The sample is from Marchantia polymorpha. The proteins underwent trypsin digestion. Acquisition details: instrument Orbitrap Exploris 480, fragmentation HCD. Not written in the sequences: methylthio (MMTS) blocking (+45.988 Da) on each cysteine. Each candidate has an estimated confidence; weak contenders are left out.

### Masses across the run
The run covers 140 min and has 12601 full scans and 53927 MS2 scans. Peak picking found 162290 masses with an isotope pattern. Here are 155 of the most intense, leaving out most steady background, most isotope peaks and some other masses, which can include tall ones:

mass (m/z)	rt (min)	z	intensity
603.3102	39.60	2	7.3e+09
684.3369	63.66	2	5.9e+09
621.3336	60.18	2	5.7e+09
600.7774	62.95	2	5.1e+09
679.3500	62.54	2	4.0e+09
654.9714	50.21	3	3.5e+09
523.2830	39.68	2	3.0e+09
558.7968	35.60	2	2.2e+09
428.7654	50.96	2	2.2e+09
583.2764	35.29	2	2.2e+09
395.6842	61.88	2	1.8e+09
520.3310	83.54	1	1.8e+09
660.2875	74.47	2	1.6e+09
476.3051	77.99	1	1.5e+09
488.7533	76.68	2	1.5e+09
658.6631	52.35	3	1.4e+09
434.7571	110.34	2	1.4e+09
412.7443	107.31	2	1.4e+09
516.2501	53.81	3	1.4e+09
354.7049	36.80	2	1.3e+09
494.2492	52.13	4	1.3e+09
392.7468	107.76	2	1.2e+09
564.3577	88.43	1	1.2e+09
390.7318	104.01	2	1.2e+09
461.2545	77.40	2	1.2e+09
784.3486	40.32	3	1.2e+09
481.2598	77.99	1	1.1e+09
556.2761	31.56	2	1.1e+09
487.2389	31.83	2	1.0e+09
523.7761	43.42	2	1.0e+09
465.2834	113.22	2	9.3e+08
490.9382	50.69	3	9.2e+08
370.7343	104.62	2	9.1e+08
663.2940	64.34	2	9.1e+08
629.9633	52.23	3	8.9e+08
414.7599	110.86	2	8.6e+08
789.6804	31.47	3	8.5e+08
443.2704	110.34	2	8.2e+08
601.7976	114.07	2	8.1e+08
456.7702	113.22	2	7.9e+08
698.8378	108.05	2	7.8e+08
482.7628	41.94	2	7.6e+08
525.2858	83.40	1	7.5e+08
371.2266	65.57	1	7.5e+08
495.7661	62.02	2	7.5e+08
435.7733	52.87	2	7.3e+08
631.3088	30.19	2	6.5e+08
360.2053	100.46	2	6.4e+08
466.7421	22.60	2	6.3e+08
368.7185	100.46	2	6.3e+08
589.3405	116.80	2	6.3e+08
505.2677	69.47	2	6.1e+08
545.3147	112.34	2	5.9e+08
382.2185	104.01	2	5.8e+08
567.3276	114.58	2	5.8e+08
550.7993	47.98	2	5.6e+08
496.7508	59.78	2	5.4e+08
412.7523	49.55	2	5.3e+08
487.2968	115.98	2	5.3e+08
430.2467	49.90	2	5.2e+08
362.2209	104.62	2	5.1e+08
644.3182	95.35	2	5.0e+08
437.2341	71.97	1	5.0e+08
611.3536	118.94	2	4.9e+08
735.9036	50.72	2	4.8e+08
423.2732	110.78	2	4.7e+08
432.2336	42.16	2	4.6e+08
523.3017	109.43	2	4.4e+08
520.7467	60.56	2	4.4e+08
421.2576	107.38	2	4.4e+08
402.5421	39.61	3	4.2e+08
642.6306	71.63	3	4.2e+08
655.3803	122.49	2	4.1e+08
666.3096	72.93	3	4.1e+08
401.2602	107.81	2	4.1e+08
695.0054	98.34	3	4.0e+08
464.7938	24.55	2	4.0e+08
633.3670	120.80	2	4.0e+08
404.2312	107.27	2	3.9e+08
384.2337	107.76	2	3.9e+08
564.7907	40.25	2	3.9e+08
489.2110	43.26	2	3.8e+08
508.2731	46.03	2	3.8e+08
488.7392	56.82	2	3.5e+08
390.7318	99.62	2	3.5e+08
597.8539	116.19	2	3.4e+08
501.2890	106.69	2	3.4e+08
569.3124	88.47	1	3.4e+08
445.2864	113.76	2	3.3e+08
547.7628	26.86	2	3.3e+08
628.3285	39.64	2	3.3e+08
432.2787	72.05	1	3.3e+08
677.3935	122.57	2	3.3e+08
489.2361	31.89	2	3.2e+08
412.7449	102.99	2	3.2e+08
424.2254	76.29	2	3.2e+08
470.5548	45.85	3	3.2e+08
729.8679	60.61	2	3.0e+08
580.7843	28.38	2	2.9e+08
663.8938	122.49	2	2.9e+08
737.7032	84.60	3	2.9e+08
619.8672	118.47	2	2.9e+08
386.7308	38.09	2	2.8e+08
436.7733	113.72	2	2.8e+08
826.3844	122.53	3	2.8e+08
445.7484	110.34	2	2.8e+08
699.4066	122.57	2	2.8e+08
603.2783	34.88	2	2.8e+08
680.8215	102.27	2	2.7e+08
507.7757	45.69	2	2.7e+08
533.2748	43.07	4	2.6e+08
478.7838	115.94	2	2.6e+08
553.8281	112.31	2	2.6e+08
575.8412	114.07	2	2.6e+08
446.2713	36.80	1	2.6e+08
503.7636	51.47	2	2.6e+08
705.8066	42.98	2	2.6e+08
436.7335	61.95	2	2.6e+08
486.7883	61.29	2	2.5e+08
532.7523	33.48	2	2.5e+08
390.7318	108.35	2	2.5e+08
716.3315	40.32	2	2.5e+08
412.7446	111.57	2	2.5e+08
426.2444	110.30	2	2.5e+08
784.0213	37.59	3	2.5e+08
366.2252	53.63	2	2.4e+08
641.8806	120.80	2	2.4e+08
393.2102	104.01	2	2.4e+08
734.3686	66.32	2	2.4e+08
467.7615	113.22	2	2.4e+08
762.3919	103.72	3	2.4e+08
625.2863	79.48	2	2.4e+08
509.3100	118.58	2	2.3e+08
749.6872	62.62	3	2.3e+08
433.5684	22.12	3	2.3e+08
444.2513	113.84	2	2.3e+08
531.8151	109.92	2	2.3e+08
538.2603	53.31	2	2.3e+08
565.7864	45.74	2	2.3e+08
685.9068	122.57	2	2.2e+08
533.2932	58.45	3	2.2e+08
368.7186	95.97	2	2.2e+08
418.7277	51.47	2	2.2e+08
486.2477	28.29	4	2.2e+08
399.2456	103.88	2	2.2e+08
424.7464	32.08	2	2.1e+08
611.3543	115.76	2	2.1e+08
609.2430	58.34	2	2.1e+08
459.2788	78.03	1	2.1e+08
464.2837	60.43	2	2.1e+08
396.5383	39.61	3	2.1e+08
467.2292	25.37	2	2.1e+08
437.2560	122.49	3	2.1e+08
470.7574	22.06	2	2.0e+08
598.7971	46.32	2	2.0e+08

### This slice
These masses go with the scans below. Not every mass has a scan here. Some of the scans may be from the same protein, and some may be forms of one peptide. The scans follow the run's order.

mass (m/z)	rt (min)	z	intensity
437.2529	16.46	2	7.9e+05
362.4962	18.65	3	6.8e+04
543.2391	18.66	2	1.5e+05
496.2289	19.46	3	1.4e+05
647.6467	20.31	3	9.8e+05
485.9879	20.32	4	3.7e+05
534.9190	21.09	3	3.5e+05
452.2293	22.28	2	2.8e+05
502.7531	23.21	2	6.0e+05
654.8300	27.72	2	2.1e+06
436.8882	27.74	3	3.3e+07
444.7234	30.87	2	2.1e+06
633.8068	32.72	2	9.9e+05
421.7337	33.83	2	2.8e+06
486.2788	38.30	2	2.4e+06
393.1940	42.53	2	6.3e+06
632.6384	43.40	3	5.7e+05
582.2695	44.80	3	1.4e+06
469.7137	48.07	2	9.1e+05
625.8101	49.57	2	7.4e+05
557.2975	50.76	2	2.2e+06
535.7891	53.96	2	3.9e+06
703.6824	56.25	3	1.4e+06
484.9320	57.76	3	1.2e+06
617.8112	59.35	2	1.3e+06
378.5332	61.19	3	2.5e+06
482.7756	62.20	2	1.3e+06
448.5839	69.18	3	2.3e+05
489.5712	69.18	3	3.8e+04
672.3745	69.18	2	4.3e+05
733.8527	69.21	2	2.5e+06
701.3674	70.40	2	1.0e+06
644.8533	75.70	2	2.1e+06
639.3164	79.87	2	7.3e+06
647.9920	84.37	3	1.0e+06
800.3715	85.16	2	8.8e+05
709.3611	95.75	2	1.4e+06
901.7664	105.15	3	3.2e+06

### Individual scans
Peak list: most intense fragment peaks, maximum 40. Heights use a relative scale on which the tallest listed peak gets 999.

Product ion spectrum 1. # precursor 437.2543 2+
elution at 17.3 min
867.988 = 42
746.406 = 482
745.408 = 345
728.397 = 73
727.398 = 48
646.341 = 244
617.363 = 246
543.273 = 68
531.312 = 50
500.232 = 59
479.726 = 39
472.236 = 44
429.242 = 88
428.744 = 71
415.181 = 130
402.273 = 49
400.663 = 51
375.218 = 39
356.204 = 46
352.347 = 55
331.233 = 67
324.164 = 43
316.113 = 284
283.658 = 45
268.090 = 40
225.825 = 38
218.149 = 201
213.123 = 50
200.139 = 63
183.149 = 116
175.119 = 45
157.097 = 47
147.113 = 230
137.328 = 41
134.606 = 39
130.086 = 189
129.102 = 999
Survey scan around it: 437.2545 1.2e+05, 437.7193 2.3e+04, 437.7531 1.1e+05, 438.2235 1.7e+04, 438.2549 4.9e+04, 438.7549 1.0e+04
Assignment: KVDEALAK
Chance of being right: 99%
From: Nop domain-containing protein (AXG93_3102s1320, A0A176WAA2)
Annotation: {"147.113": "y1", "218.149": "y2", "331.233": "y3", "402.273": "y4", "531.312": "y5", "646.341": "y6", "745.408": "y7", "472.236": "b4", "543.273": "b5", "727.398": "b7", "129.102": "y1-H2O", "130.086": "y1-NH3", "200.139": "y2-H2O", "428.744": "p-NH3 2+", "316.113": "int. DEA", "415.181": "int. VDEA"}

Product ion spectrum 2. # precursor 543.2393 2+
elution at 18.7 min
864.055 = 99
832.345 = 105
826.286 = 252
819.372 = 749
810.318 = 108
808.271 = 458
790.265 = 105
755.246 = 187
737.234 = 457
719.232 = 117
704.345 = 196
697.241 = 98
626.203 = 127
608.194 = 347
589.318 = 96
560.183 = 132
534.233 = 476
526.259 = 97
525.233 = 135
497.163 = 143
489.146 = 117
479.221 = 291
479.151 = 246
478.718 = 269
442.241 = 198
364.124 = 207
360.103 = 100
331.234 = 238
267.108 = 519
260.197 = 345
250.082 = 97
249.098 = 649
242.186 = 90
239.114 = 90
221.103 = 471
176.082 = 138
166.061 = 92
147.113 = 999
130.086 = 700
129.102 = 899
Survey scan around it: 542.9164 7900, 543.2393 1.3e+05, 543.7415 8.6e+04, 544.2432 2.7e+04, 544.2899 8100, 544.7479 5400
Assignment: EHDDEEALK
Chance of being right: 99%
From: ABC transporter domain-containing protein (AXG93_2121s1060, A0A176WCN8)
Annotation: {"147.113": "y1", "260.197": "y2", "331.234": "y3", "589.318": "y5", "704.345": "y6", "819.372": "y7", "478.718": "y8 2+", "267.108": "b2", "497.163": "b4", "626.203": "b5", "755.246": "b6", "826.286": "b7", "129.102": "y1-H2O", "130.086": "y1-NH3", "242.186": "y2-H2O", "249.098": "b2-H2O", "364.124": "b3-H2O", "479.151": "b4-H2O", "608.194": "b5-H2O", "737.234": "b6-H2O", "808.271": "b7-H2O", "239.114": "a2", "534.233": "p-H2O 2+", "360.103": "int. DDE", "489.146": "int. DDEE", "479.221": "y8 2+ iso1"}

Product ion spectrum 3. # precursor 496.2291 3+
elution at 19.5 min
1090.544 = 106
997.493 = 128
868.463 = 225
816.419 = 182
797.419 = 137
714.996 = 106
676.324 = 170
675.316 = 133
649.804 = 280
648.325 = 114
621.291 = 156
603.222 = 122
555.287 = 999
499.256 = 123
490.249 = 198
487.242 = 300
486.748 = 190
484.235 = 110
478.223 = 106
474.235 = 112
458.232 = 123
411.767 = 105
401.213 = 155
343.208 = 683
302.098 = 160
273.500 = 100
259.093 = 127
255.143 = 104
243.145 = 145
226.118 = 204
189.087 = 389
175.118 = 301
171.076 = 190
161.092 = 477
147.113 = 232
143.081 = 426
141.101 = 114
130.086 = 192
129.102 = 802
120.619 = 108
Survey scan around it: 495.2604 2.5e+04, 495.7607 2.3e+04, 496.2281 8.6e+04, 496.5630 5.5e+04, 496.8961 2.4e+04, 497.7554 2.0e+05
Assignment: STGDEEANKPDAPR
Chance of being right: 99%
From: Mg-protoporphyrin IX chelatase (AXG93_93s1460, A0A176WSA2)
Annotation: {"175.118": "y1", "343.208": "y3", "458.232": "y4", "555.287": "y5", "797.419": "y7", "868.463": "y8", "997.493": "y9", "499.256": "y9 2+", "621.291": "y11 2+", "649.804": "y12 2+", "189.087": "b2", "255.143": "y2-NH3", "490.249": "y9-H2O 2+", "171.076": "b2-H2O", "161.092": "a2", "243.145": "int. NK", "259.093": "int. EE", "302.098": "int. GDE"}

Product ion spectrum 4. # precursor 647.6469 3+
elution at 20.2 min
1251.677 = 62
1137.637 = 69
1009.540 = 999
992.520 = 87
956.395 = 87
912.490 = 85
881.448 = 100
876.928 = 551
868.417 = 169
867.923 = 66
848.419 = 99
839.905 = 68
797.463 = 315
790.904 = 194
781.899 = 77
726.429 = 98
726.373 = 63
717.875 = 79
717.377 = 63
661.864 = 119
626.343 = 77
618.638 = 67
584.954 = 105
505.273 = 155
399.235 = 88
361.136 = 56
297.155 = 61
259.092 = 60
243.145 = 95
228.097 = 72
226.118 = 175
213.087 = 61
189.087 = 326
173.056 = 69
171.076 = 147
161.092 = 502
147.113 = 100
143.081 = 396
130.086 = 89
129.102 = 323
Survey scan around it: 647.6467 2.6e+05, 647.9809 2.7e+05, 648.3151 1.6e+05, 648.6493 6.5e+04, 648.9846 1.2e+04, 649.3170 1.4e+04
Against scan 3, this peptide measures about 454.25 Da heavier. The peaks in common include that scan's b2. Moved by the same mass, divided by the ion's charge: that scan's y3 to 797.463 (y7 here), y4 to 912.490 (y8 here), y5 to 1009.540 (y9 here), y7 to 1251.677 (y11 here), y11 2+ to 848.419 (y15 2+ here).
Assignment: STGDEEANKPDAPRPTQK
Chance of being right: 99%
From: Mg-protoporphyrin IX chelatase (AXG93_93s1460, A0A176WSA2)
Annotation: {"147.113": "y1", "726.429": "y6", "797.463": "y7", "399.235": "y7 2+", "912.490": "y8", "1009.540": "y9", "505.273": "y9 2+", "1137.637": "y10", "1251.677": "y11", "626.343": "y11 2+", "661.864": "y12 2+", "790.904": "y14 2+", "848.419": "y15 2+", "876.928": "y16 2+", "584.954": "y16 3+", "618.638": "y17 3+", "189.087": "b2", "361.136": "b4", "129.102": "y1-H2O", "130.086": "y1-NH3", "992.520": "y9-NH3", "717.377": "y13-H2O 2+", "717.875": "y13-NH3 2+", "781.899": "y14-H2O 2+", "839.905": "y15-NH3 2+", "867.923": "y16-H2O 2+", "868.417": "y16-NH3 2+", "171.076": "b2-H2O", "228.097": "b3-H2O", "161.092": "a2", "173.056": "int. GD", "213.087": "int. PD", "243.145": "int. NK", "259.092": "int. EE"}

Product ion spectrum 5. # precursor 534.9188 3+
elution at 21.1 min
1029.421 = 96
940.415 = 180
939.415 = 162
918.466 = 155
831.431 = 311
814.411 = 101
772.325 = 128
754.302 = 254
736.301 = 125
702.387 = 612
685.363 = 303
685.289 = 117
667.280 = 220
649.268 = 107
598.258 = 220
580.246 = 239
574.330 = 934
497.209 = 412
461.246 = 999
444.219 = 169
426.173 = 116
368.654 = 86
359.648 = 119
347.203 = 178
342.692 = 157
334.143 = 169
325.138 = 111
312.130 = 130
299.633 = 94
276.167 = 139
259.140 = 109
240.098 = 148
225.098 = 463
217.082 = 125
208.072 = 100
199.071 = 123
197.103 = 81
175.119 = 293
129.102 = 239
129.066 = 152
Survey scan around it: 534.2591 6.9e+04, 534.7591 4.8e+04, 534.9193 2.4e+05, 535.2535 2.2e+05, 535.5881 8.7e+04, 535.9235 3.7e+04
Assignment: SHSGGATSSEQLNATR
Chance of being right: 99%
From: Uncharacterized protein (AXG93_815s1620, A0A176W0C1)
Annotation: {"175.119": "y1", "276.167": "y2", "347.203": "y3", "461.246": "y4", "574.330": "y5", "702.387": "y6", "831.431": "y7", "918.466": "y8", "225.098": "b2", "312.130": "b3", "426.173": "b5", "497.209": "b6", "598.258": "b7", "299.633": "b7 2+", "685.289": "b8", "772.325": "b9", "1029.421": "b11", "259.140": "y2-NH3", "444.219": "y4-NH3", "685.363": "y6-NH3", "342.692": "y6-H2O 2+", "814.411": "y7-NH3", "580.246": "b7-H2O", "667.280": "b8-H2O", "334.143": "b8-H2O 2+", "197.103": "a2", "129.066": "int. GA", "199.071": "int. SE-H2O", "217.082": "int. SE"}

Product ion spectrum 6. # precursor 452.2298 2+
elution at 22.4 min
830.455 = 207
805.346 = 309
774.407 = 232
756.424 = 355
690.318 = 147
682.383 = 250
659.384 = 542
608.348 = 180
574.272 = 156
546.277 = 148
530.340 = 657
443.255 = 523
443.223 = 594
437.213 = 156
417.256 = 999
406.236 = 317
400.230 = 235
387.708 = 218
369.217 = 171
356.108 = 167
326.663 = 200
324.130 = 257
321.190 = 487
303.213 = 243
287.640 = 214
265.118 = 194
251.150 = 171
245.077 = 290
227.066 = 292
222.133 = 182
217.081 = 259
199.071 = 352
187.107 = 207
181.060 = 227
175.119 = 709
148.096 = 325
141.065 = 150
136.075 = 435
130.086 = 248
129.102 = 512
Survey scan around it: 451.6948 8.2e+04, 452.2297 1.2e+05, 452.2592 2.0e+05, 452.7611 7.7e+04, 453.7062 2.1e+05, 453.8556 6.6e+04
Assignment: EDEINKR
Chance of being right: 99%
From: Keratin, type II cytoskeletal 1 (KRT1, P04264, Homo sapiens) (or a close relative), a common contaminant
Annotation: {"175.119": "y1", "303.213": "y2", "417.256": "y3", "530.340": "y4", "659.384": "y5", "774.407": "y6", "387.708": "y6 2+", "245.077": "b2", "400.230": "y3-NH3", "321.190": "y5-H2O 2+", "227.066": "b2-H2O", "356.108": "b3-H2O", "217.081": "a2", "443.223": "p-H2O 2+"}

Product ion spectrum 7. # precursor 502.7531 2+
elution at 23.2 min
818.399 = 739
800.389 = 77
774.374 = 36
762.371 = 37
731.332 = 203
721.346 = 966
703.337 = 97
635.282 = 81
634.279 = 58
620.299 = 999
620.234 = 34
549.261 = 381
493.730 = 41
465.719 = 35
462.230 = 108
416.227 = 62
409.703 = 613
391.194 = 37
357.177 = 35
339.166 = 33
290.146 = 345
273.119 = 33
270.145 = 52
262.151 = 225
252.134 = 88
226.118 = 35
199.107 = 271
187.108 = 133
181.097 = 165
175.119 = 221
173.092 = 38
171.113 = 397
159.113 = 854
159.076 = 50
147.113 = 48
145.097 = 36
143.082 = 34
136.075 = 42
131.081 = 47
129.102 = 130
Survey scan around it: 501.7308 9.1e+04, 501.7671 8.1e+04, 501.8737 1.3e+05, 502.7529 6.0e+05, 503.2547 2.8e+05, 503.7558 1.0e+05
Assignment: SVPTASAESR
Chance of being right: 99%
From: Uncharacterized protein (AXG93_815s1620, A0A176W0C1)
Annotation: {"175.119": "y1", "262.151": "y2", "391.194": "y3", "462.230": "y4", "549.261": "y5", "620.299": "y6", "721.346": "y7", "818.399": "y8", "409.703": "y8 2+", "187.108": "b2", "703.337": "y7-H2O", "800.389": "y8-H2O", "159.113": "a2", "131.081": "int. AS-CO", "145.097": "int. TA-CO", "159.076": "int. AS", "171.113": "int. PT-CO", "173.092": "int. TA", "181.097": "int. PT-H2O", "199.107": "int. PT", "252.134": "int. PTA-H2O", "270.145": "int. PTA", "357.177": "int. PTAS"}

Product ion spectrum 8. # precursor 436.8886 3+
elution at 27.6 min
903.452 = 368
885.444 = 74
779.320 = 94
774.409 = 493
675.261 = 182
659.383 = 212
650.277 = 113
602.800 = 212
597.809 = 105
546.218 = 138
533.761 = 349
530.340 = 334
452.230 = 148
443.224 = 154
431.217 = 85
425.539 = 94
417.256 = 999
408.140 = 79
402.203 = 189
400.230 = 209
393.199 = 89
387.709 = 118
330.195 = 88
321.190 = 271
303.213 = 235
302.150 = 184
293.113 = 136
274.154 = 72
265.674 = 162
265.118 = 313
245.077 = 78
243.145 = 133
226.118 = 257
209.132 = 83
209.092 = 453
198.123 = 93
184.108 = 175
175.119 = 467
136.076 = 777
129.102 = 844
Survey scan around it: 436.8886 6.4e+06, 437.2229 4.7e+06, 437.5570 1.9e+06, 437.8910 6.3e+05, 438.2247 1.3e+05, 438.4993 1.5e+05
Compared with scan 6, this peptide measures about 405.20 Da heavier. Recurring here: scan 6's y1, y2, y3, y4, y5, y6 and y6 2+. Shifted by that mass: that scan's b2 to 650.277 (b5 here).
Assignment: NKYEDEINKR
Chance of being right: 99%
From: Keratin, type II cytoskeletal 1 (KRT1, P04264, Homo sapiens) (or a close relative), a common contaminant
Annotation: {"175.119": "y1", "303.213": "y2", "417.256": "y3", "209.132": "y3 2+", "530.340": "y4", "265.674": "y4 2+", "659.383": "y5", "330.195": "y5 2+", "774.409": "y6", "387.709": "y6 2+", "903.452": "y7", "452.230": "y7 2+", "533.761": "y8 2+", "597.809": "y9 2+", "243.145": "b2", "650.277": "b5", "779.320": "b6", "400.230": "y3-NH3", "321.190": "y5-H2O 2+", "885.444": "y7-H2O", "443.224": "y7-H2O 2+", "226.118": "b2-NH3", "431.217": "p-NH3 3+", "245.077": "int. ED", "265.118": "int. YE-CO", "293.113": "int. YE", "408.140": "int. YED", "136.076": "immonium Y"}

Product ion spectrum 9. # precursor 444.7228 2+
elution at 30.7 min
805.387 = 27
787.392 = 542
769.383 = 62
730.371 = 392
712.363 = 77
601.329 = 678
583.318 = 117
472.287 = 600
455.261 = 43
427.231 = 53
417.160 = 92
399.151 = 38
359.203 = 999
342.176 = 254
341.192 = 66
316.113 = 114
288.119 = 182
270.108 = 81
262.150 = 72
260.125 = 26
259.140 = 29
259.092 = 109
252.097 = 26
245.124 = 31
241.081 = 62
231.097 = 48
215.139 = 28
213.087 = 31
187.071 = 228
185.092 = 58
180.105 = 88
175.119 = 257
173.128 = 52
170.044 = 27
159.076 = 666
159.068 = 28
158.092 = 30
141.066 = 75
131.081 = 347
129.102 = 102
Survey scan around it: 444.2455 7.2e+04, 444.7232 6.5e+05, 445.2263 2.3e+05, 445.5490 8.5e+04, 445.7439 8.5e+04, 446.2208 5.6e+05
Assignment: TGEELPSR
Chance of being right: 99%
From: ABC transporter domain-containing protein (AXG93_2121s1060, A0A176WCN8)
Annotation: {"175.119": "y1", "262.150": "y2", "359.203": "y3", "472.287": "y4", "601.329": "y5", "730.371": "y6", "787.392": "y7", "159.076": "b2", "288.119": "b3", "417.160": "b4", "158.092": "y1-NH3", "245.124": "y2-NH3", "341.192": "y3-H2O", "342.176": "y3-NH3", "455.261": "y4-NH3", "583.318": "y5-H2O", "712.363": "y6-H2O", "769.383": "y7-H2O", "141.066": "b2-H2O", "270.108": "b3-H2O", "399.151": "b4-H2O", "131.081": "a2", "260.125": "a3", "185.092": "int. PS", "187.071": "int. GE", "231.097": "int. EE-CO", "241.081": "int. EE-H2O", "259.092": "int. EE", "316.113": "int. GEE"}

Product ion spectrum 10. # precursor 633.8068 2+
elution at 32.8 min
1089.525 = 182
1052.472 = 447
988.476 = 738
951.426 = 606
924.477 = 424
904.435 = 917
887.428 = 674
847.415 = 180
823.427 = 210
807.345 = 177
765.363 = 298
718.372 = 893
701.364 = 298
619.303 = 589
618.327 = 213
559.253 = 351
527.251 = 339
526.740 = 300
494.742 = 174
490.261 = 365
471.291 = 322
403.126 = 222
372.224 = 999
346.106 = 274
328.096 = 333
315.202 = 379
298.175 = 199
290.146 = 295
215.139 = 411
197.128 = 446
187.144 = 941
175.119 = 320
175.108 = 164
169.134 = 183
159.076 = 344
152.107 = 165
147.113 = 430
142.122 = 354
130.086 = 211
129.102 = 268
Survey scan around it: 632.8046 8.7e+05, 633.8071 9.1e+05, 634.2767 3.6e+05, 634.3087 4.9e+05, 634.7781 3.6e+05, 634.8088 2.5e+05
Assignment: LTTGEM[Oxidation]M[Oxidation]VGPAK
Chance of being right: 99%
From: ABC transporter domain-containing protein (AXG93_2121s1060, A0A176WCN8)
Annotation: {"147.113": "y1", "315.202": "y3", "372.224": "y4", "471.291": "y5", "618.327": "y6", "765.363": "y7", "951.426": "y9", "1052.472": "y10", "526.740": "y10 2+", "215.139": "b2", "129.102": "y1-H2O", "130.086": "y1-NH3", "701.364": "y7-CH4SO", "887.428": "y9-CH4SO", "988.476": "y10-CH4SO", "494.742": "y10-CH4SO 2+", "1089.525": "y11-CH4SO", "197.128": "b2-H2O", "298.175": "b3-H2O", "187.144": "a2"}

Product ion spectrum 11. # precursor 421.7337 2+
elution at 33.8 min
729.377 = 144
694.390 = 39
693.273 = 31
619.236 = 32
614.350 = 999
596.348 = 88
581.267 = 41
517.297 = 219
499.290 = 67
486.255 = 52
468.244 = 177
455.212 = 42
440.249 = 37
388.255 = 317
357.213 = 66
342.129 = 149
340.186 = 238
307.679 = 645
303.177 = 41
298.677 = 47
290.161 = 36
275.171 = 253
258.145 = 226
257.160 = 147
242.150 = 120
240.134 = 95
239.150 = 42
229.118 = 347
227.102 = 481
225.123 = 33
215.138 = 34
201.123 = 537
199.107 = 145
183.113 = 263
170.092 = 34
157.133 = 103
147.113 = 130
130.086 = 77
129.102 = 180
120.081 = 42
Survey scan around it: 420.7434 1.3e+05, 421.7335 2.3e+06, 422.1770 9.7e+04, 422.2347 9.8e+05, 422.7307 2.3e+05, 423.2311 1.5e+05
Assignment: IDPEIQK
Chance of being right: 85%
Next best: LDPEIQK [10%]
From: Keratin, type II cytoskeletal 1 (KRT1, P04264, Homo sapiens) (or a close relative), a common contaminant
Annotation (best match): {"147.113": "y1", "275.171": "y2", "388.255": "y3", "517.297": "y4", "614.350": "y5", "307.679": "y5 2+", "729.377": "y6", "229.118": "b2", "455.212": "b4", "129.102": "y1-H2O", "130.086": "y1-NH3", "257.160": "y2-H2O", "258.145": "y2-NH3", "499.290": "y4-H2O", "201.123": "a2", "199.107": "int. PE-CO", "227.102": "int. PE", "242.150": "int. IQ", "340.186": "int. PEI", "342.129": "int. DPE", "468.244": "int. PEIQ"}

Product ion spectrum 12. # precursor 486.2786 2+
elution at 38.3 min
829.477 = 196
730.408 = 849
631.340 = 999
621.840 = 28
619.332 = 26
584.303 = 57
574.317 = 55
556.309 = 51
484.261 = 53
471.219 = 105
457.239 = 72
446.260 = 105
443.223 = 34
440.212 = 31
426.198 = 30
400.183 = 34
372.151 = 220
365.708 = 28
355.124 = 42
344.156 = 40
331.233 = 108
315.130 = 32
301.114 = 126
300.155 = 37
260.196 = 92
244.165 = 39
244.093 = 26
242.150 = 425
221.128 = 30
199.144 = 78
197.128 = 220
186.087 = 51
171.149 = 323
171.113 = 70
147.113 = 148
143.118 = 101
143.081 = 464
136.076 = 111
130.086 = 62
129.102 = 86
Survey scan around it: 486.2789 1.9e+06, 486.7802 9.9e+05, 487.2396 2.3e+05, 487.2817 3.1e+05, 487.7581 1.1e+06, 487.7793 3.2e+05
Assignment: AAVVGQDAIK
Chance of being right: 99%
From: Mg-protoporphyrin IX chelatase (AXG93_93s1460, A0A176WSA2)
Annotation: {"147.113": "y1", "260.196": "y2", "331.233": "y3", "446.260": "y4", "574.317": "y5", "631.340": "y6", "730.408": "y7", "365.708": "y7 2+", "829.477": "y8", "143.081": "b2", "242.150": "b3", "129.102": "y1-H2O", "130.086": "y1-NH3", "556.309": "y5-H2O", "143.118": "int. AV-CO", "171.113": "int. AV", "171.149": "int. VV-CO", "186.087": "int. GQ", "199.144": "int. VV", "244.093": "int. QD", "300.155": "int. DAI", "301.114": "int. GQD", "315.130": "int. QDA", "372.151": "int. GQDA", "400.183": "int. VGQD"}

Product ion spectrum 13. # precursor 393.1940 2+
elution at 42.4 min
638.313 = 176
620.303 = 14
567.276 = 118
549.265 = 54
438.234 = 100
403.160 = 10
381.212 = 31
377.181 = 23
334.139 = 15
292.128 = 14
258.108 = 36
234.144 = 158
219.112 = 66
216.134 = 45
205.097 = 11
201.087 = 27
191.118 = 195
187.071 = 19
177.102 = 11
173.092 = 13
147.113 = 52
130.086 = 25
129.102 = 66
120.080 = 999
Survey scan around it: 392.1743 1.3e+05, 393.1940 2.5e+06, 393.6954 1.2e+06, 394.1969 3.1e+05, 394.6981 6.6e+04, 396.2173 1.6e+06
Assignment: FAEGFSK
Chance of being right: 99%
From: ABC transporter domain-containing protein (AXG93_2121s1060, A0A176WCN8)
Annotation: {"147.113": "y1", "234.144": "y2", "381.212": "y3", "438.234": "y4", "567.276": "y5", "638.313": "y6", "219.112": "b2", "129.102": "y1-H2O", "130.086": "y1-NH3", "216.134": "y2-H2O", "549.265": "y5-H2O", "620.303": "y6-H2O", "191.118": "a2", "173.092": "int. AE-CO", "177.102": "int. GF-CO", "187.071": "int. EG", "201.087": "int. AE", "205.097": "int. GF", "258.108": "int. AEG", "292.128": "int. GFS", "334.139": "int. EGF", "120.080": "immonium F"}

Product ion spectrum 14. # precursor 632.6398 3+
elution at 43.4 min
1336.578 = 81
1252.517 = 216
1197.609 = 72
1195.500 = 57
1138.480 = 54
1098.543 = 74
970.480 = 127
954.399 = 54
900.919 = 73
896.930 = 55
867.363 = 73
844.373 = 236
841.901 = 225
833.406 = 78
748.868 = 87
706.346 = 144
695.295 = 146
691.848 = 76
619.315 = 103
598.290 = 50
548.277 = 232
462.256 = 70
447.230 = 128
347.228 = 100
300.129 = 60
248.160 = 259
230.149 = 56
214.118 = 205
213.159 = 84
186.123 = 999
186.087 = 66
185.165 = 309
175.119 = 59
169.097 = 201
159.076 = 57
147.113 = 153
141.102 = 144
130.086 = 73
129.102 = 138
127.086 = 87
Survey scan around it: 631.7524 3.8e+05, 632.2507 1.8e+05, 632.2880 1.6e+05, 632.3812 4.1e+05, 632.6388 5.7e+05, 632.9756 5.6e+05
Assignment: NVGENGQVQHEEIDVTK
Chance of being right: 99%
From: ABC transporter domain-containing protein (AXG93_2121s1060, A0A176WCN8)
Annotation: {"147.113": "y1", "248.160": "y2", "347.228": "y3", "462.256": "y4", "970.480": "y8", "1098.543": "y9", "1197.609": "y10", "691.848": "y12 2+", "748.868": "y13 2+", "841.901": "y15 2+", "214.118": "b2", "129.102": "y1-H2O", "130.086": "y1-NH3", "230.149": "y2-H2O", "186.123": "a2", "186.087": "int. GQ", "300.129": "int. NGQ"}

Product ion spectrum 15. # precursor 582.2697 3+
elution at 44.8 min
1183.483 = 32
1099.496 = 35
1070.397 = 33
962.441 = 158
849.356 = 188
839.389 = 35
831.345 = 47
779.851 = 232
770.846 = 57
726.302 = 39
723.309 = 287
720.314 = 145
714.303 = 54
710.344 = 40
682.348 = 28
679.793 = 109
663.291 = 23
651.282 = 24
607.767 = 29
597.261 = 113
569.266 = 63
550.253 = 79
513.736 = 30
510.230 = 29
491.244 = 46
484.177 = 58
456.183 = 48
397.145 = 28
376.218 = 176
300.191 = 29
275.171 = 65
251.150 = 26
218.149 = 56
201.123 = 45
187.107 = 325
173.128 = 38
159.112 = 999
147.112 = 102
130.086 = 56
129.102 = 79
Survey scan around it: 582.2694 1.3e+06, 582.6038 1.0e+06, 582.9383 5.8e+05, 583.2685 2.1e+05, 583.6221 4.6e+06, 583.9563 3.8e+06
Assignment: SVLSGSDHLEGGDDTGAK
Chance of being right: 99%
From: ABC transporter domain-containing protein (AXG93_2121s1060, A0A176WCN8)
Annotation: {"147.112": "y1", "218.149": "y2", "275.171": "y3", "376.218": "y4", "491.244": "y5", "663.291": "y7", "720.314": "y8", "849.356": "y9", "962.441": "y10", "1099.496": "y11", "550.253": "y11 2+", "607.767": "y12 2+", "651.282": "y13 2+", "679.793": "y14 2+", "723.309": "y15 2+", "779.851": "y16 2+", "187.107": "b2", "300.191": "b3", "129.102": "y1-H2O", "130.086": "y1-NH3", "201.123": "y2-NH3", "831.345": "y9-H2O", "714.303": "y15-H2O 2+", "770.846": "y16-H2O 2+", "159.112": "a2", "251.150": "int. HL", "397.145": "int. GSDH"}

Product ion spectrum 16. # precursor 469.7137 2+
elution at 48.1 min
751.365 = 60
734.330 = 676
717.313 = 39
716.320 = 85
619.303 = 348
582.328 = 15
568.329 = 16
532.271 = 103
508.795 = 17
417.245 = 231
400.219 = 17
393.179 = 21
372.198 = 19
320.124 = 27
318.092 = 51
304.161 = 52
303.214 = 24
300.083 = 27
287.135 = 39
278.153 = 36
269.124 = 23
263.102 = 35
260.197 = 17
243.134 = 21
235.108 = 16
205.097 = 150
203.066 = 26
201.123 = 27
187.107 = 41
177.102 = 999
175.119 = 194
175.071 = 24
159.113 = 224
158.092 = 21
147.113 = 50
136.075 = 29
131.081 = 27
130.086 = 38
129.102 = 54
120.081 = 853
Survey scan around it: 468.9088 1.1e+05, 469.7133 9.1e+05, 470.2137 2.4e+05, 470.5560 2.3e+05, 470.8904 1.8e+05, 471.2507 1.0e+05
Assignment: GFDSDIER
Chance of being right: 99%
From: CAAX prenyl protease 2/Lysostaphin resistance protein A-like domain-containing protein (AXG93_1502s1150, A0A176WFF5)
Annotation: {"175.119": "y1", "304.161": "y2", "417.245": "y3", "532.271": "y4", "619.303": "y5", "734.330": "y6", "205.097": "b2", "320.124": "b3", "158.092": "y1-NH3", "287.135": "y2-NH3", "400.219": "y3-NH3", "716.320": "y6-H2O", "177.102": "a2", "175.071": "int. DS-CO", "203.066": "int. DS", "235.108": "int. FD-CO", "243.134": "int. IE", "263.102": "int. FD", "300.083": "int. DSD-H2O", "318.092": "int. DSD", "120.081": "immonium F"}

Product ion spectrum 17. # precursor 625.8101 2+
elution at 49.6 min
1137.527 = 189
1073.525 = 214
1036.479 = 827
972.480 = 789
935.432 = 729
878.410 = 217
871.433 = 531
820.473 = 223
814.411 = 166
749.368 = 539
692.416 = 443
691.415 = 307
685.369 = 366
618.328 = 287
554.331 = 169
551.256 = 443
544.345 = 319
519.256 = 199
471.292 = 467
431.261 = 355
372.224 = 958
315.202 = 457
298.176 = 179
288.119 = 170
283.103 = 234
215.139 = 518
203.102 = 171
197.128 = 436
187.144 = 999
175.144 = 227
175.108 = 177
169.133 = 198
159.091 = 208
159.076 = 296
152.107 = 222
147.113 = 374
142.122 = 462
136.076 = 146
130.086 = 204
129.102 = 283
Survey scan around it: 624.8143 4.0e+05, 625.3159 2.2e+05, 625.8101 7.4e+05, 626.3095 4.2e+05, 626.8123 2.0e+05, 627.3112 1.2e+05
Compared with scan 10, the neutral mass is about 15.99 Da lighter. Recurring here: scan 10's b2, y1, y3, y4, y5 and y6. Shifted by that mass: scan 10's y7 to 749.368, y9 to 935.432, y10 to 1036.479.
Assignment: LTTGEMM[Oxidation]VGPAK
Chance of being right: 95%
From: ABC transporter domain-containing protein (AXG93_2121s1060, A0A176WCN8)
Annotation: {"147.113": "y1", "315.202": "y3", "372.224": "y4", "471.292": "y5", "618.328": "y6", "749.368": "y7", "878.410": "y8", "935.432": "y9", "1036.479": "y10", "1137.527": "y11", "215.139": "b2", "129.102": "y1-H2O", "130.086": "y1-NH3", "554.331": "y6-CH4SO", "685.369": "y7-CH4SO", "814.411": "y8-CH4SO", "871.433": "y9-CH4SO", "972.480": "y10-CH4SO", "1073.525": "y11-CH4SO", "197.128": "b2-H2O", "298.176": "b3-H2O", "187.144": "a2", "159.076": "int. TG", "175.108": "int. TT-CO", "203.102": "int. TT", "288.119": "int. TGE"}

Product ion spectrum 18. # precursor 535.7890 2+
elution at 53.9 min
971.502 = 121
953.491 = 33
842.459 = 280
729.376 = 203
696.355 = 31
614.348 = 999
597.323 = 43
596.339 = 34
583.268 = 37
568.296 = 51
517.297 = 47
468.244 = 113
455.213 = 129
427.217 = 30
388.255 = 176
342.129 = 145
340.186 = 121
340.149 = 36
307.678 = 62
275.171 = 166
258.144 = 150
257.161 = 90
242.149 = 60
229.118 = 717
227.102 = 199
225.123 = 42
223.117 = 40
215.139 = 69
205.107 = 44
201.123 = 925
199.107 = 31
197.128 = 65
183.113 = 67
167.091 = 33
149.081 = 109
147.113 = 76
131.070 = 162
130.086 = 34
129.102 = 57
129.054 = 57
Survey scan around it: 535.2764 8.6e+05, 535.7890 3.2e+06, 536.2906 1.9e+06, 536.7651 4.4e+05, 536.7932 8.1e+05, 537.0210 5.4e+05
Against scan 11, this peptide measures about 228.11 Da heavier. The peaks in common include scan 11's y1, y2, y3, y4, y5, y5 2+ and y6.
Assignment: VEIDPEIQK
Chance of being right: 85%
Next best: VELDPEIQK [10%]
From: Keratin, type II cytoskeletal 1 (KRT1, P04264, Homo sapiens) (or a close relative), a common contaminant
Annotation (best match): {"147.113": "y1", "275.171": "y2", "388.255": "y3", "517.297": "y4", "614.348": "y5", "307.678": "y5 2+", "729.376": "y6", "842.459": "y7", "971.502": "y8", "229.118": "b2", "129.102": "y1-H2O", "130.086": "y1-NH3", "257.161": "y2-H2O", "258.144": "y2-NH3", "596.339": "y5-H2O", "597.323": "y5-NH3", "953.491": "y8-H2O", "201.123": "a2", "199.107": "int. PE-CO", "227.102": "int. PE", "242.149": "int. IQ", "340.186": "int. PEI", "342.129": "int. DPE", "455.213": "int. EIDP", "468.244": "int. PEIQ"}

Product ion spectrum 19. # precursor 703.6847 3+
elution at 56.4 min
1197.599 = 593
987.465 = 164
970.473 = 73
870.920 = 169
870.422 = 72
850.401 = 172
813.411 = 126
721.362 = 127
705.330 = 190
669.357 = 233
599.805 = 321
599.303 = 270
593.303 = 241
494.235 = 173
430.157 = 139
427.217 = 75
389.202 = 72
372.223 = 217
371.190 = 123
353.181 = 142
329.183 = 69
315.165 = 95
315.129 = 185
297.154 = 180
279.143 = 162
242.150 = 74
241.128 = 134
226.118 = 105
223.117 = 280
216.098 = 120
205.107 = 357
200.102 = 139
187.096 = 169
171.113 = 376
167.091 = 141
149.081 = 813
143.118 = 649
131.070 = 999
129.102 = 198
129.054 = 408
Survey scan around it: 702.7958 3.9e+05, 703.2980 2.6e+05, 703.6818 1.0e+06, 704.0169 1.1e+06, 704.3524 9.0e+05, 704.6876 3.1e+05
Assignment: AVAQDGQEIPLHEQPTYGR
Chance of being right: 90%
From: Mg-protoporphyrin IX chelatase (AXG93_93s1460, A0A176WSA2)
Annotation: {"593.303": "y5", "297.154": "y5 2+", "721.362": "y6", "850.401": "y7", "987.465": "y8", "494.235": "y8 2+", "1197.599": "y10", "599.303": "y10 2+", "870.422": "y15 2+", "171.113": "b2", "242.150": "b3", "353.181": "b4-NH3", "143.118": "a2", "315.129": "int. AQD", "371.190": "int. QEI", "430.157": "int. DGQE", "599.805": "y10 2+ iso1"}

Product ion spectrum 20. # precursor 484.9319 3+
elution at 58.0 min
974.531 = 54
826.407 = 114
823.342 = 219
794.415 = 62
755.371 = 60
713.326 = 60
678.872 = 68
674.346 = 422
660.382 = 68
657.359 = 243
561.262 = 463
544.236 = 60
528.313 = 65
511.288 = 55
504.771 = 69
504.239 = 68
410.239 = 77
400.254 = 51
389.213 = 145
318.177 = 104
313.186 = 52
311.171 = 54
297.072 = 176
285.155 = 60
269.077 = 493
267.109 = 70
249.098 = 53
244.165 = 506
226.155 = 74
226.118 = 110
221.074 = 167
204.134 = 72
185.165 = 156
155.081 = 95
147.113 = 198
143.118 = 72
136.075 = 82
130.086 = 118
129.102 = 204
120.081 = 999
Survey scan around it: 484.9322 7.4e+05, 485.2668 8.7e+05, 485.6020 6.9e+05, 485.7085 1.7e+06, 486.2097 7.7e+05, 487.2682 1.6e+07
Assignment: LVEHFEAVQGVPK
Chance of being right: 99%
From: ABC transporter domain-containing protein (AXG93_2121s1060, A0A176WCN8)
Annotation: {"147.113": "y1", "244.165": "y2", "400.254": "y4", "528.313": "y5", "974.531": "y9", "755.371": "b6", "826.407": "b7", "129.102": "y1-H2O", "130.086": "y1-NH3", "226.155": "y2-H2O", "511.288": "y5-NH3", "185.165": "a2", "285.155": "int. VQG", "120.081": "immonium F"}

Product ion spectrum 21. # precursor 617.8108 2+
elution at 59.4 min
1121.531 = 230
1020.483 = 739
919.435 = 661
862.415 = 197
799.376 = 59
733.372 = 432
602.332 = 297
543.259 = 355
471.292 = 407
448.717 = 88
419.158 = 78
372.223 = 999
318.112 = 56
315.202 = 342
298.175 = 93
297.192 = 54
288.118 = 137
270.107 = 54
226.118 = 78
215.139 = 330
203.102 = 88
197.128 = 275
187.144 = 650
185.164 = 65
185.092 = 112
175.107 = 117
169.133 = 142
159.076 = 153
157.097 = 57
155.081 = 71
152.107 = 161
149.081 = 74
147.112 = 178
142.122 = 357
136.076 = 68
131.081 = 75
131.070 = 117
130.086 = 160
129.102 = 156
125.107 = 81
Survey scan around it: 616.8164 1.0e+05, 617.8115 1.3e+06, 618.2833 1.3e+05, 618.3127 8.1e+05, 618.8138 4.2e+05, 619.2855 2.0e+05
Relative to scan 17, this peptide measures about 16.00 Da lighter. Recurring here: that scan's b2, y1, y3, y4 and y5. Moved by the same mass: that scan's y6 to 602.332, y7 to 733.372, y8 to 862.415, y9 to 919.435, y10 to 1020.483.
Assignment: LTTGEMMVGPAK
Chance of being right: 99%
From: ABC transporter domain-containing protein (AXG93_2121s1060, A0A176WCN8)
Annotation: {"147.112": "y1", "315.202": "y3", "372.223": "y4", "471.292": "y5", "602.332": "y6", "733.372": "y7", "862.415": "y8", "919.435": "y9", "1020.483": "y10", "1121.531": "y11", "215.139": "b2", "129.102": "y1-H2O", "130.086": "y1-NH3", "297.192": "y3-H2O", "197.128": "b2-H2O", "298.175": "b3-H2O", "187.144": "a2", "131.081": "int. TG-CO", "155.081": "int. GP", "157.097": "int. VG", "159.076": "int. TG", "175.107": "int. TT-CO", "185.092": "int. TT-H2O", "203.102": "int. TT", "226.118": "int. GPA", "270.107": "int. TGE-H2O", "288.118": "int. TGE", "318.112": "int. GEM", "419.158": "int. TGEM"}

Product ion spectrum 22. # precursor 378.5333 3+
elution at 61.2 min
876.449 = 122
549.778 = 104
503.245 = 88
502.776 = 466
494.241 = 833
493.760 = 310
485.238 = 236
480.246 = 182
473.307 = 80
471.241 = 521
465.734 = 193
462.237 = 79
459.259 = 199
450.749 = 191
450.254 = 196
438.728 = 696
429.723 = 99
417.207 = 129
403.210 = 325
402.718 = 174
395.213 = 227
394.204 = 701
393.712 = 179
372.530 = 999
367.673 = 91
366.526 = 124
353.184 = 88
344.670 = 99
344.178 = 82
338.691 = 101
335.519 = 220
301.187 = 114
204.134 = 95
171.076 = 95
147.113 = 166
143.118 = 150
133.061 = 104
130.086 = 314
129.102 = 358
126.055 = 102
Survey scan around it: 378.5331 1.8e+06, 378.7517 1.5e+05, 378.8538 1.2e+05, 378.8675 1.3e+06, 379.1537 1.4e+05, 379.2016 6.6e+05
Assignment: VTSGEM[Oxidation]IVGPK
Chance of being right: 35%
From: a variant or close relative of ABC transporter domain-containing protein (AXG93_2121s1060, A0A176WCN8), if the peptide is right
Annotation: {"147.113": "y1", "301.187": "y3", "395.213": "y7 2+", "129.102": "y1-H2O", "130.086": "y1-NH3", "372.530": "p-H2O 3+"}

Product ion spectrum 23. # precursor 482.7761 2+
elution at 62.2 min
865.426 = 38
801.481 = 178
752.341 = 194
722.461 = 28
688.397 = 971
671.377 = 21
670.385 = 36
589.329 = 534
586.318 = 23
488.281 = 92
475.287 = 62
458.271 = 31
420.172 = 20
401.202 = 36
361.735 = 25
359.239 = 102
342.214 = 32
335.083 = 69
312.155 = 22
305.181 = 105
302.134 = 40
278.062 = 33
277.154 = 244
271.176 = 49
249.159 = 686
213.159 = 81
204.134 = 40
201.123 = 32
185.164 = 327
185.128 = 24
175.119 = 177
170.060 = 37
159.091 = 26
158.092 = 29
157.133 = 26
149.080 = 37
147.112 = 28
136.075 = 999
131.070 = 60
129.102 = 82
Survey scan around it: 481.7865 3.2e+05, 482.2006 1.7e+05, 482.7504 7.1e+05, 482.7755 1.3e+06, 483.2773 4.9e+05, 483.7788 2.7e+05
Assignment: YLVTEAIR
Chance of being right: 99%
From: Mg-protoporphyrin IX chelatase (AXG93_93s1460, A0A176WSA2)
Annotation: {"175.119": "y1", "359.239": "y3", "488.281": "y4", "589.329": "y5", "688.397": "y6", "801.481": "y7", "277.154": "b2", "158.092": "y1-NH3", "271.176": "y2-NH3", "342.214": "y3-NH3", "670.385": "y6-H2O", "671.377": "y6-NH3", "249.159": "a2", "157.133": "int. AI-CO", "185.128": "int. AI", "185.164": "int. LV-CO", "201.123": "int. VT", "213.159": "int. LV", "302.134": "int. TEA", "401.202": "int. VTEA", "136.075": "immonium Y"}

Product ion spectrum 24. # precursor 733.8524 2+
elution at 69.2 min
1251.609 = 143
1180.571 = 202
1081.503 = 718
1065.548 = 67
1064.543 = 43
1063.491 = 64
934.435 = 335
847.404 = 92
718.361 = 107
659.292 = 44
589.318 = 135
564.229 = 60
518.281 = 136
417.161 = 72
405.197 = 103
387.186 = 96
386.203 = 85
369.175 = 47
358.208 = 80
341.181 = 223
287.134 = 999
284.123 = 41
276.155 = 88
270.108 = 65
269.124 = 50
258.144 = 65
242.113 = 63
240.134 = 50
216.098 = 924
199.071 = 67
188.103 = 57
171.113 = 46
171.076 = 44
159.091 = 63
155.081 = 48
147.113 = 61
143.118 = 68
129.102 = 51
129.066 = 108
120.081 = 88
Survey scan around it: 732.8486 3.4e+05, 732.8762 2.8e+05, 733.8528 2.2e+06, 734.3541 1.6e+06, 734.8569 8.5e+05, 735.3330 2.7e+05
Assignment: TNAVFSEEALEEK
Chance of being right: 99%
From: ABC transporter domain-containing protein (AXG93_2121s1060, A0A176WCN8)
Annotation: {"147.113": "y1", "276.155": "y2", "405.197": "y3", "518.281": "y4", "589.318": "y5", "718.361": "y6", "847.404": "y7", "934.435": "y8", "1081.503": "y9", "1180.571": "y10", "1251.609": "y11", "216.098": "b2", "287.134": "b3", "386.203": "b4", "129.102": "y1-H2O", "258.144": "y2-H2O", "387.186": "y3-H2O", "1063.491": "y9-H2O", "199.071": "b2-NH3", "269.124": "b3-H2O", "270.108": "b3-NH3", "369.175": "b4-NH3", "188.103": "a2", "358.208": "a4", "143.118": "int. AV-CO", "171.113": "int. AV", "417.161": "int. SEEA", "120.081": "immonium F"}

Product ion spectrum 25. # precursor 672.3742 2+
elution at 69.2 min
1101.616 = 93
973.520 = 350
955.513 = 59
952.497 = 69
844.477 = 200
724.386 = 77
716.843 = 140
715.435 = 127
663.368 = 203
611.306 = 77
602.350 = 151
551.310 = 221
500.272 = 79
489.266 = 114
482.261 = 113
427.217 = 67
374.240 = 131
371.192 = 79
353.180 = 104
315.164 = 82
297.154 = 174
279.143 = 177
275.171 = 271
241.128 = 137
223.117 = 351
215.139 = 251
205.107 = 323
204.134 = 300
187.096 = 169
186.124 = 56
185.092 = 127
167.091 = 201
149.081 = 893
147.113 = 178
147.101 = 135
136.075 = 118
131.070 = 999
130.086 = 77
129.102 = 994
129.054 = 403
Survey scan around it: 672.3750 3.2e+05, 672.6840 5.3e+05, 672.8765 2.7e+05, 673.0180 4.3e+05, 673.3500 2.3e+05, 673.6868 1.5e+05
Assignment: ELKEEILDVAGK
Chance of being right: 99%
From: Mg-protoporphyrin IX chelatase (AXG93_93s1460, A0A176WSA2)
Annotation: {"147.113": "y1", "204.134": "y2", "275.171": "y3", "374.240": "y4", "489.266": "y5", "602.350": "y6", "715.435": "y7", "844.477": "y8", "973.520": "y9", "1101.616": "y10", "551.310": "y10 2+", "500.272": "b4", "129.102": "y1-H2O", "130.086": "y1-NH3", "186.124": "y2-H2O", "955.513": "y9-H2O", "482.261": "b4-H2O", "611.306": "b5-H2O", "724.386": "b6-H2O", "952.497": "b8-H2O", "215.139": "a2", "663.368": "p-H2O 2+"}

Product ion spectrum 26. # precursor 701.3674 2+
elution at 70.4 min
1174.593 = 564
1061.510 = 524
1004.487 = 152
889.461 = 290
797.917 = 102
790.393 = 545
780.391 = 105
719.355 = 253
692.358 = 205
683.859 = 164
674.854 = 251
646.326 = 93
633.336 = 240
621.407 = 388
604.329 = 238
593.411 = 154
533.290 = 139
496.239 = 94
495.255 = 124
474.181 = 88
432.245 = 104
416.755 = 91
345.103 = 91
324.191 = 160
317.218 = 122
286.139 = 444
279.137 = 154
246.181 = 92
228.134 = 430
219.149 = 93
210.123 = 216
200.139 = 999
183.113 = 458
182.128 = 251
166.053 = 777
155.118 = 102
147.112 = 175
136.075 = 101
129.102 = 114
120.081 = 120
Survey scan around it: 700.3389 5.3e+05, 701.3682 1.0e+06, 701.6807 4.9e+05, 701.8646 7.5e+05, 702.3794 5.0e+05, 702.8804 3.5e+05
Assignment: QVLGDVADATDAVK
Chance of being right: 90%
From: Mg-protoporphyrin IX chelatase (AXG93_93s1460, A0A176WSA2)
Annotation: {"147.112": "y1", "246.181": "y2", "317.218": "y3", "432.245": "y4", "533.290": "y5", "604.329": "y6", "719.355": "y7", "790.393": "y8", "889.461": "y9", "1004.487": "y10", "1061.510": "y11", "1174.593": "y12", "228.134": "b2", "129.102": "y1-H2O", "210.123": "b2-H2O", "324.191": "b3-NH3", "495.255": "b5-H2O", "496.239": "b5-NH3", "780.391": "b8-H2O", "200.139": "a2", "692.358": "p-H2O 2+", "286.139": "int. LGD"}

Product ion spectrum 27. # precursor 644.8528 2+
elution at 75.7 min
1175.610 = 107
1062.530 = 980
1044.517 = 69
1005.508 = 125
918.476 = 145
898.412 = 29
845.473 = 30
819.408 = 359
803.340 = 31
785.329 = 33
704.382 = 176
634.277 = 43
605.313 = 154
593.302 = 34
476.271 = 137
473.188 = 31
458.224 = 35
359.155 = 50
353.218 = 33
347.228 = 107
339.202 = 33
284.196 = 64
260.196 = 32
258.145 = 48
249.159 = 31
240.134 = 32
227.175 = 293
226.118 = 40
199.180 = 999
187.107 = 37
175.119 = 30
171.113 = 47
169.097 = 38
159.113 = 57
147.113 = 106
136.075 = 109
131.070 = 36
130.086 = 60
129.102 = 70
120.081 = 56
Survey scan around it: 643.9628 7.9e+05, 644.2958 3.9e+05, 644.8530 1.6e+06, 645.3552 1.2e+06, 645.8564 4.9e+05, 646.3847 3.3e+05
Assignment: LLGSVDVEESIK
Chance of being right: 99%
From: Mg-protoporphyrin IX chelatase (AXG93_93s1460, A0A176WSA2)
Annotation: {"147.113": "y1", "260.196": "y2", "347.228": "y3", "476.271": "y4", "605.313": "y5", "704.382": "y6", "819.408": "y7", "918.476": "y8", "1005.508": "y9", "1062.530": "y10", "1175.610": "y11", "227.175": "b2", "284.196": "b3", "129.102": "y1-H2O", "130.086": "y1-NH3", "1044.517": "y10-H2O", "353.218": "b4-H2O", "199.180": "a2", "159.113": "int. SV-CO", "169.097": "int. SV-H2O", "171.113": "int. LG", "187.107": "int. SV", "240.134": "int. LGS-H2O", "258.145": "int. LGS", "359.155": "int. GSVD", "473.188": "int. DVEE"}

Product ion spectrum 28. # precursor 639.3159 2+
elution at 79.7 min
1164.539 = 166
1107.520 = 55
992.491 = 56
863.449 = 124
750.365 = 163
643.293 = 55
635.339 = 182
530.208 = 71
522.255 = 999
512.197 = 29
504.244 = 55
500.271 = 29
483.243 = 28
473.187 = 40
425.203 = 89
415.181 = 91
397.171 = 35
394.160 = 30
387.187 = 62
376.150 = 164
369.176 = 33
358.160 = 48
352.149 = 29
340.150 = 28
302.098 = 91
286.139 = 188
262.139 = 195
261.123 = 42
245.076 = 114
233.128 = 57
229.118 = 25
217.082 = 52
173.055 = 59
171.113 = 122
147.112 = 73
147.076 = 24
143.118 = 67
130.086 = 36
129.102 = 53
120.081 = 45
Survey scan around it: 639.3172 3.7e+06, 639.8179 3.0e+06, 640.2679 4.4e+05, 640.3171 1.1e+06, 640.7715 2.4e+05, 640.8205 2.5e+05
Assignment: LGDELDIPYDK
Chance of being right: 99%
From: ABC transporter domain-containing protein (AXG93_2121s1060, A0A176WCN8)
Annotation: {"147.112": "y1", "262.139": "y2", "425.203": "y3", "522.255": "y4", "635.339": "y5", "750.365": "y6", "863.449": "y7", "992.491": "y8", "1107.520": "y9", "1164.539": "y10", "171.113": "b2", "286.139": "b3", "415.181": "b4", "643.293": "b6", "129.102": "y1-H2O", "130.086": "y1-NH3", "504.244": "y4-H2O", "397.171": "b4-H2O", "143.118": "a2", "387.187": "a4", "173.055": "int. GD", "217.082": "int. DE-CO", "229.118": "int. LD", "233.128": "int. PY-CO", "245.076": "int. DE", "261.123": "int. PY", "302.098": "int. GDE", "340.150": "int. DEL-H2O", "358.160": "int. DEL", "376.150": "int. PYD", "473.187": "int. DELD"}

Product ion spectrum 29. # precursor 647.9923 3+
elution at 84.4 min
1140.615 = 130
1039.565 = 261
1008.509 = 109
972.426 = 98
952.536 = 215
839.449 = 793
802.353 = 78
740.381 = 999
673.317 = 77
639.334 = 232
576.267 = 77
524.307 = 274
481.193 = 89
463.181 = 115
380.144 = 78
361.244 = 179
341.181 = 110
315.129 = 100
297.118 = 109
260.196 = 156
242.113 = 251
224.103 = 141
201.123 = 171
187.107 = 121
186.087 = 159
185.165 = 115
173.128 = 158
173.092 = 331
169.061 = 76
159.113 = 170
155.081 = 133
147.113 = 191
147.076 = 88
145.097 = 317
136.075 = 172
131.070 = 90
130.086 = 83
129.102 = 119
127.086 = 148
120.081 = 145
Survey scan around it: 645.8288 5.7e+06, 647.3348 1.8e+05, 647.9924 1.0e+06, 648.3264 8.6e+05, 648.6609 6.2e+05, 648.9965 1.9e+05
Assignment: ATSVEGQETSLVTDYTLK
Chance of being right: 99%
From: ABC transporter domain-containing protein (AXG93_2121s1060, A0A176WCN8)
Annotation: {"147.113": "y1", "260.196": "y2", "361.244": "y3", "524.307": "y4", "639.334": "y5", "740.381": "y6", "839.449": "y7", "952.536": "y8", "1039.565": "y9", "1140.615": "y10", "173.092": "b2", "673.317": "b7", "802.353": "b8", "129.102": "y1-H2O", "130.086": "y1-NH3", "155.081": "b2-H2O", "242.113": "b3-H2O", "341.181": "b4-H2O", "972.426": "b10-H2O", "145.097": "a2", "159.113": "int. SV-CO", "173.128": "int. SL-CO", "186.087": "int. GQ", "187.107": "int. SV", "201.123": "int. SL", "297.118": "int. EGQ-H2O", "315.129": "int. EGQ", "380.144": "int. TDY", "481.193": "int. TDYT", "136.075": "immonium Y"}

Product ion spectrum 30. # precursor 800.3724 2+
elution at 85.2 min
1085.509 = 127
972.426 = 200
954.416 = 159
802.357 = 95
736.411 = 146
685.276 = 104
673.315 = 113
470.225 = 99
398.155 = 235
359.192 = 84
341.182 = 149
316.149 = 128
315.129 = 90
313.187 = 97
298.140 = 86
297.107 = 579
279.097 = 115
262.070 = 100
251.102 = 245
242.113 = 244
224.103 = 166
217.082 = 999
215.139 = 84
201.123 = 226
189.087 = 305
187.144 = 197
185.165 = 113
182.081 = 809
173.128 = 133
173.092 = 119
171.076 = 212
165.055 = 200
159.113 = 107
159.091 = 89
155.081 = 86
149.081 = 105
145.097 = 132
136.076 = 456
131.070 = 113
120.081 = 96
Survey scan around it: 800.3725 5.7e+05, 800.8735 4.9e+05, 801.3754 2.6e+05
Relative to scan 29, the neutral mass is about 342.22 Da lighter. The peaks in common include that scan's b2, b7 and b8. Moved by the same mass: that scan's y4 to 182.081 (y1 here), y5 to 297.107 (y2 here), y6 to 398.155 (y3 here).
Assignment: ATSVEGQETSLVTDY
Chance of being right: 99%
From: ABC transporter domain-containing protein (AXG93_2121s1060, A0A176WCN8)
Annotation: {"182.081": "y1", "297.107": "y2", "398.155": "y3", "173.092": "b2", "359.192": "b4", "673.315": "b7", "802.357": "b8", "279.097": "y2-H2O", "155.081": "b2-H2O", "242.113": "b3-H2O", "341.182": "b4-H2O", "470.225": "b5-H2O", "972.426": "b10-H2O", "1085.509": "b11-H2O", "145.097": "a2", "171.076": "int. TS-H2O", "173.128": "int. SL-CO", "189.087": "int. TS", "201.123": "int. SL", "217.082": "int. TD", "298.140": "int. SVE-H2O", "315.129": "int. EGQ", "316.149": "int. SVE", "136.076": "immonium Y"}

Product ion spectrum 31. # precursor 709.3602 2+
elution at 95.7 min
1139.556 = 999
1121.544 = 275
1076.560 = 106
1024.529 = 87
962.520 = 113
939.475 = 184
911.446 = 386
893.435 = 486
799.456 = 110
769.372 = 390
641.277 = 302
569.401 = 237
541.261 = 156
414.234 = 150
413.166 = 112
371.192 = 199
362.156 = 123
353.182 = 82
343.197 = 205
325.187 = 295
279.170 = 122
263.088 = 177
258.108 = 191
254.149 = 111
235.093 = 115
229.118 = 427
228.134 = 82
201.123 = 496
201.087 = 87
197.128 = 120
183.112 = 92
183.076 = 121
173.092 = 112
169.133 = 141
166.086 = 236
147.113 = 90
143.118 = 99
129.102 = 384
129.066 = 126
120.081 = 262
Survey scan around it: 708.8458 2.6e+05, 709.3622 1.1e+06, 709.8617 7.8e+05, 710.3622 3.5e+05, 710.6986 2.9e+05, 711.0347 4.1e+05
Assignment: EAGIKPEADIDIF
Chance of being right: 99%
From: ABC transporter domain-containing protein (AXG93_2121s1060, A0A176WCN8)
Annotation: {"166.086": "y1", "279.170": "y2", "201.087": "b2", "258.108": "b3", "371.192": "b4", "911.446": "b9", "1024.529": "b10", "1139.556": "b11", "183.076": "b2-H2O", "353.182": "b4-H2O", "893.435": "b9-H2O", "1121.544": "b11-H2O", "173.092": "a2", "343.197": "a4", "129.066": "int. AG", "201.123": "int. DI-CO", "229.118": "int. DI", "413.166": "int. PEAD", "641.277": "int. PEADID", "120.081": "immonium F"}

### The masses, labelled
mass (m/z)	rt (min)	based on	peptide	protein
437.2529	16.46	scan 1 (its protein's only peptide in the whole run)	KVDEALAK	Nop domain-containing protein (A0A176WAA2) (rests on one peptide)
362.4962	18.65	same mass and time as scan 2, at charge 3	EHDDEEALK	ABC transporter domain-containing protein (A0A176WCN8)
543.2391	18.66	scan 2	EHDDEEALK	ABC transporter domain-containing protein (A0A176WCN8)
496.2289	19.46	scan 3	STGDEEANKPDAPR	Mg-protoporphyrin IX chelatase (A0A176WSA2)
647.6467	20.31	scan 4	STGDEEANKPDAPRPTQK	Mg-protoporphyrin IX chelatase (A0A176WSA2)
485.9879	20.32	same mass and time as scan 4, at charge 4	STGDEEANKPDAPRPTQK	Mg-protoporphyrin IX chelatase (A0A176WSA2)
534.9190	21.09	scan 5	SHSGGATSSEQLNATR	Uncharacterized protein (A0A176W0C1)
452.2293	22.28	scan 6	EDEINKR	KRT1 of Homo sapiens (or a close relative), a contaminant
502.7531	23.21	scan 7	SVPTASAESR	Uncharacterized protein (A0A176W0C1)
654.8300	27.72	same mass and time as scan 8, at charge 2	NKYEDEINKR	KRT1 of Homo sapiens (or a close relative), a contaminant
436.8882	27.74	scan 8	NKYEDEINKR	KRT1 of Homo sapiens (or a close relative), a contaminant
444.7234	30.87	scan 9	TGEELPSR	ABC transporter domain-containing protein (A0A176WCN8)
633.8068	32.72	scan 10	LTTGEM[Oxidation]M[Oxidation]VGPAK	ABC transporter domain-containing protein (A0A176WCN8)
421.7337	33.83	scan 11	IDPEIQK	KRT1 of Homo sapiens (or a close relative), a contaminant
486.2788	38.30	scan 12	AAVVGQDAIK	Mg-protoporphyrin IX chelatase (A0A176WSA2)
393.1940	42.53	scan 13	FAEGFSK	ABC transporter domain-containing protein (A0A176WCN8)
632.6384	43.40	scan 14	NVGENGQVQHEEIDVTK	ABC transporter domain-containing protein (A0A176WCN8)
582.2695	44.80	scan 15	SVLSGSDHLEGGDDTGAK	ABC transporter domain-containing protein (A0A176WCN8)
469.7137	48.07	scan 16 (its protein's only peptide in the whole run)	GFDSDIER	CAAX prenyl protease 2/Lysostaphin resistance protein A-like domain-containing protein (A0A176WFF5) (rests on one peptide)
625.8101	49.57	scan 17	LTTGEMM[Oxidation]VGPAK	ABC transporter domain-containing protein (A0A176WCN8)
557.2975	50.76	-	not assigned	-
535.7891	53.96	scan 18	VEIDPEIQK	KRT1 of Homo sapiens (or a close relative), a contaminant
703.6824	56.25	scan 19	AVAQDGQEIPLHEQPTYGR	Mg-protoporphyrin IX chelatase (A0A176WSA2)
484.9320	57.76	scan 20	LVEHFEAVQGVPK	ABC transporter domain-containing protein (A0A176WCN8)
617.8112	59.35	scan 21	LTTGEMMVGPAK	ABC transporter domain-containing protein (A0A176WCN8)
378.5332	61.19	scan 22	VTSGEM[Oxidation]IVGPK (only a guess)	a variant or close relative of ABC transporter domain-containing protein (A0A176WCN8), if the peptide is right
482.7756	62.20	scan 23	YLVTEAIR	Mg-protoporphyrin IX chelatase (A0A176WSA2)
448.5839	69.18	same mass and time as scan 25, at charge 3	ELKEEILDVAGK	Mg-protoporphyrin IX chelatase (A0A176WSA2)
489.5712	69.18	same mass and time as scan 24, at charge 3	TNAVFSEEALEEK	ABC transporter domain-containing protein (A0A176WCN8)
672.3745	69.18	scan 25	ELKEEILDVAGK	Mg-protoporphyrin IX chelatase (A0A176WSA2)
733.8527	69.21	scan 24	TNAVFSEEALEEK	ABC transporter domain-containing protein (A0A176WCN8)
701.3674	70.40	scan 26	QVLGDVADATDAVK	Mg-protoporphyrin IX chelatase (A0A176WSA2)
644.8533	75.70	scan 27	LLGSVDVEESIK	Mg-protoporphyrin IX chelatase (A0A176WSA2)
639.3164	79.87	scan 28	LGDELDIPYDK	ABC transporter domain-containing protein (A0A176WCN8)
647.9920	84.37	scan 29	ATSVEGQETSLVTDYTLK	ABC transporter domain-containing protein (A0A176WCN8)
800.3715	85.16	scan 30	ATSVEGQETSLVTDY	ABC transporter domain-containing protein (A0A176WCN8)
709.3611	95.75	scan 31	EAGIKPEADIDIF	ABC transporter domain-containing protein (A0A176WCN8)
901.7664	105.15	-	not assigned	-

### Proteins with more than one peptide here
- Scans 2, 9, 10, 13, 14, 15, 17, 20, 21, 24, 28, 29, 30 and 31: 12 peptides of ABC transporter domain-containing protein (AXG93_2121s1060, A0A176WCN8). These scans cover residues 40-48, 68-84, 281-293, 296-313, 341-352, 470-476, 483-493, 792-804, 809-816, 854-871 and 1129-1141 of its 1486 residues. Scan 22 may belong here too.
- Scans 3, 4, 12, 19, 23, 25, 26 and 27: 8 peptides of Mg-protoporphyrin IX chelatase (AXG93_93s1460, A0A176WSA2). These scans cover residues 73-91, 97-106, 200-211, 322-335, 357-364 and 685-714 of its 773 residues.
- Scans 5 and 7: 2 peptides of Uncharacterized protein (AXG93_815s1620, A0A176W0C1). These scans cover residues 381-396 and 405-414 of its 973 residues.
- Scans 6, 8, 11 and 18: 4 peptides of Keratin, type II cytoskeletal 1 (KRT1, P04264, Homo sapiens), a common contaminant. These scans cover residues 167-175 and 268-277 of its 644 residues.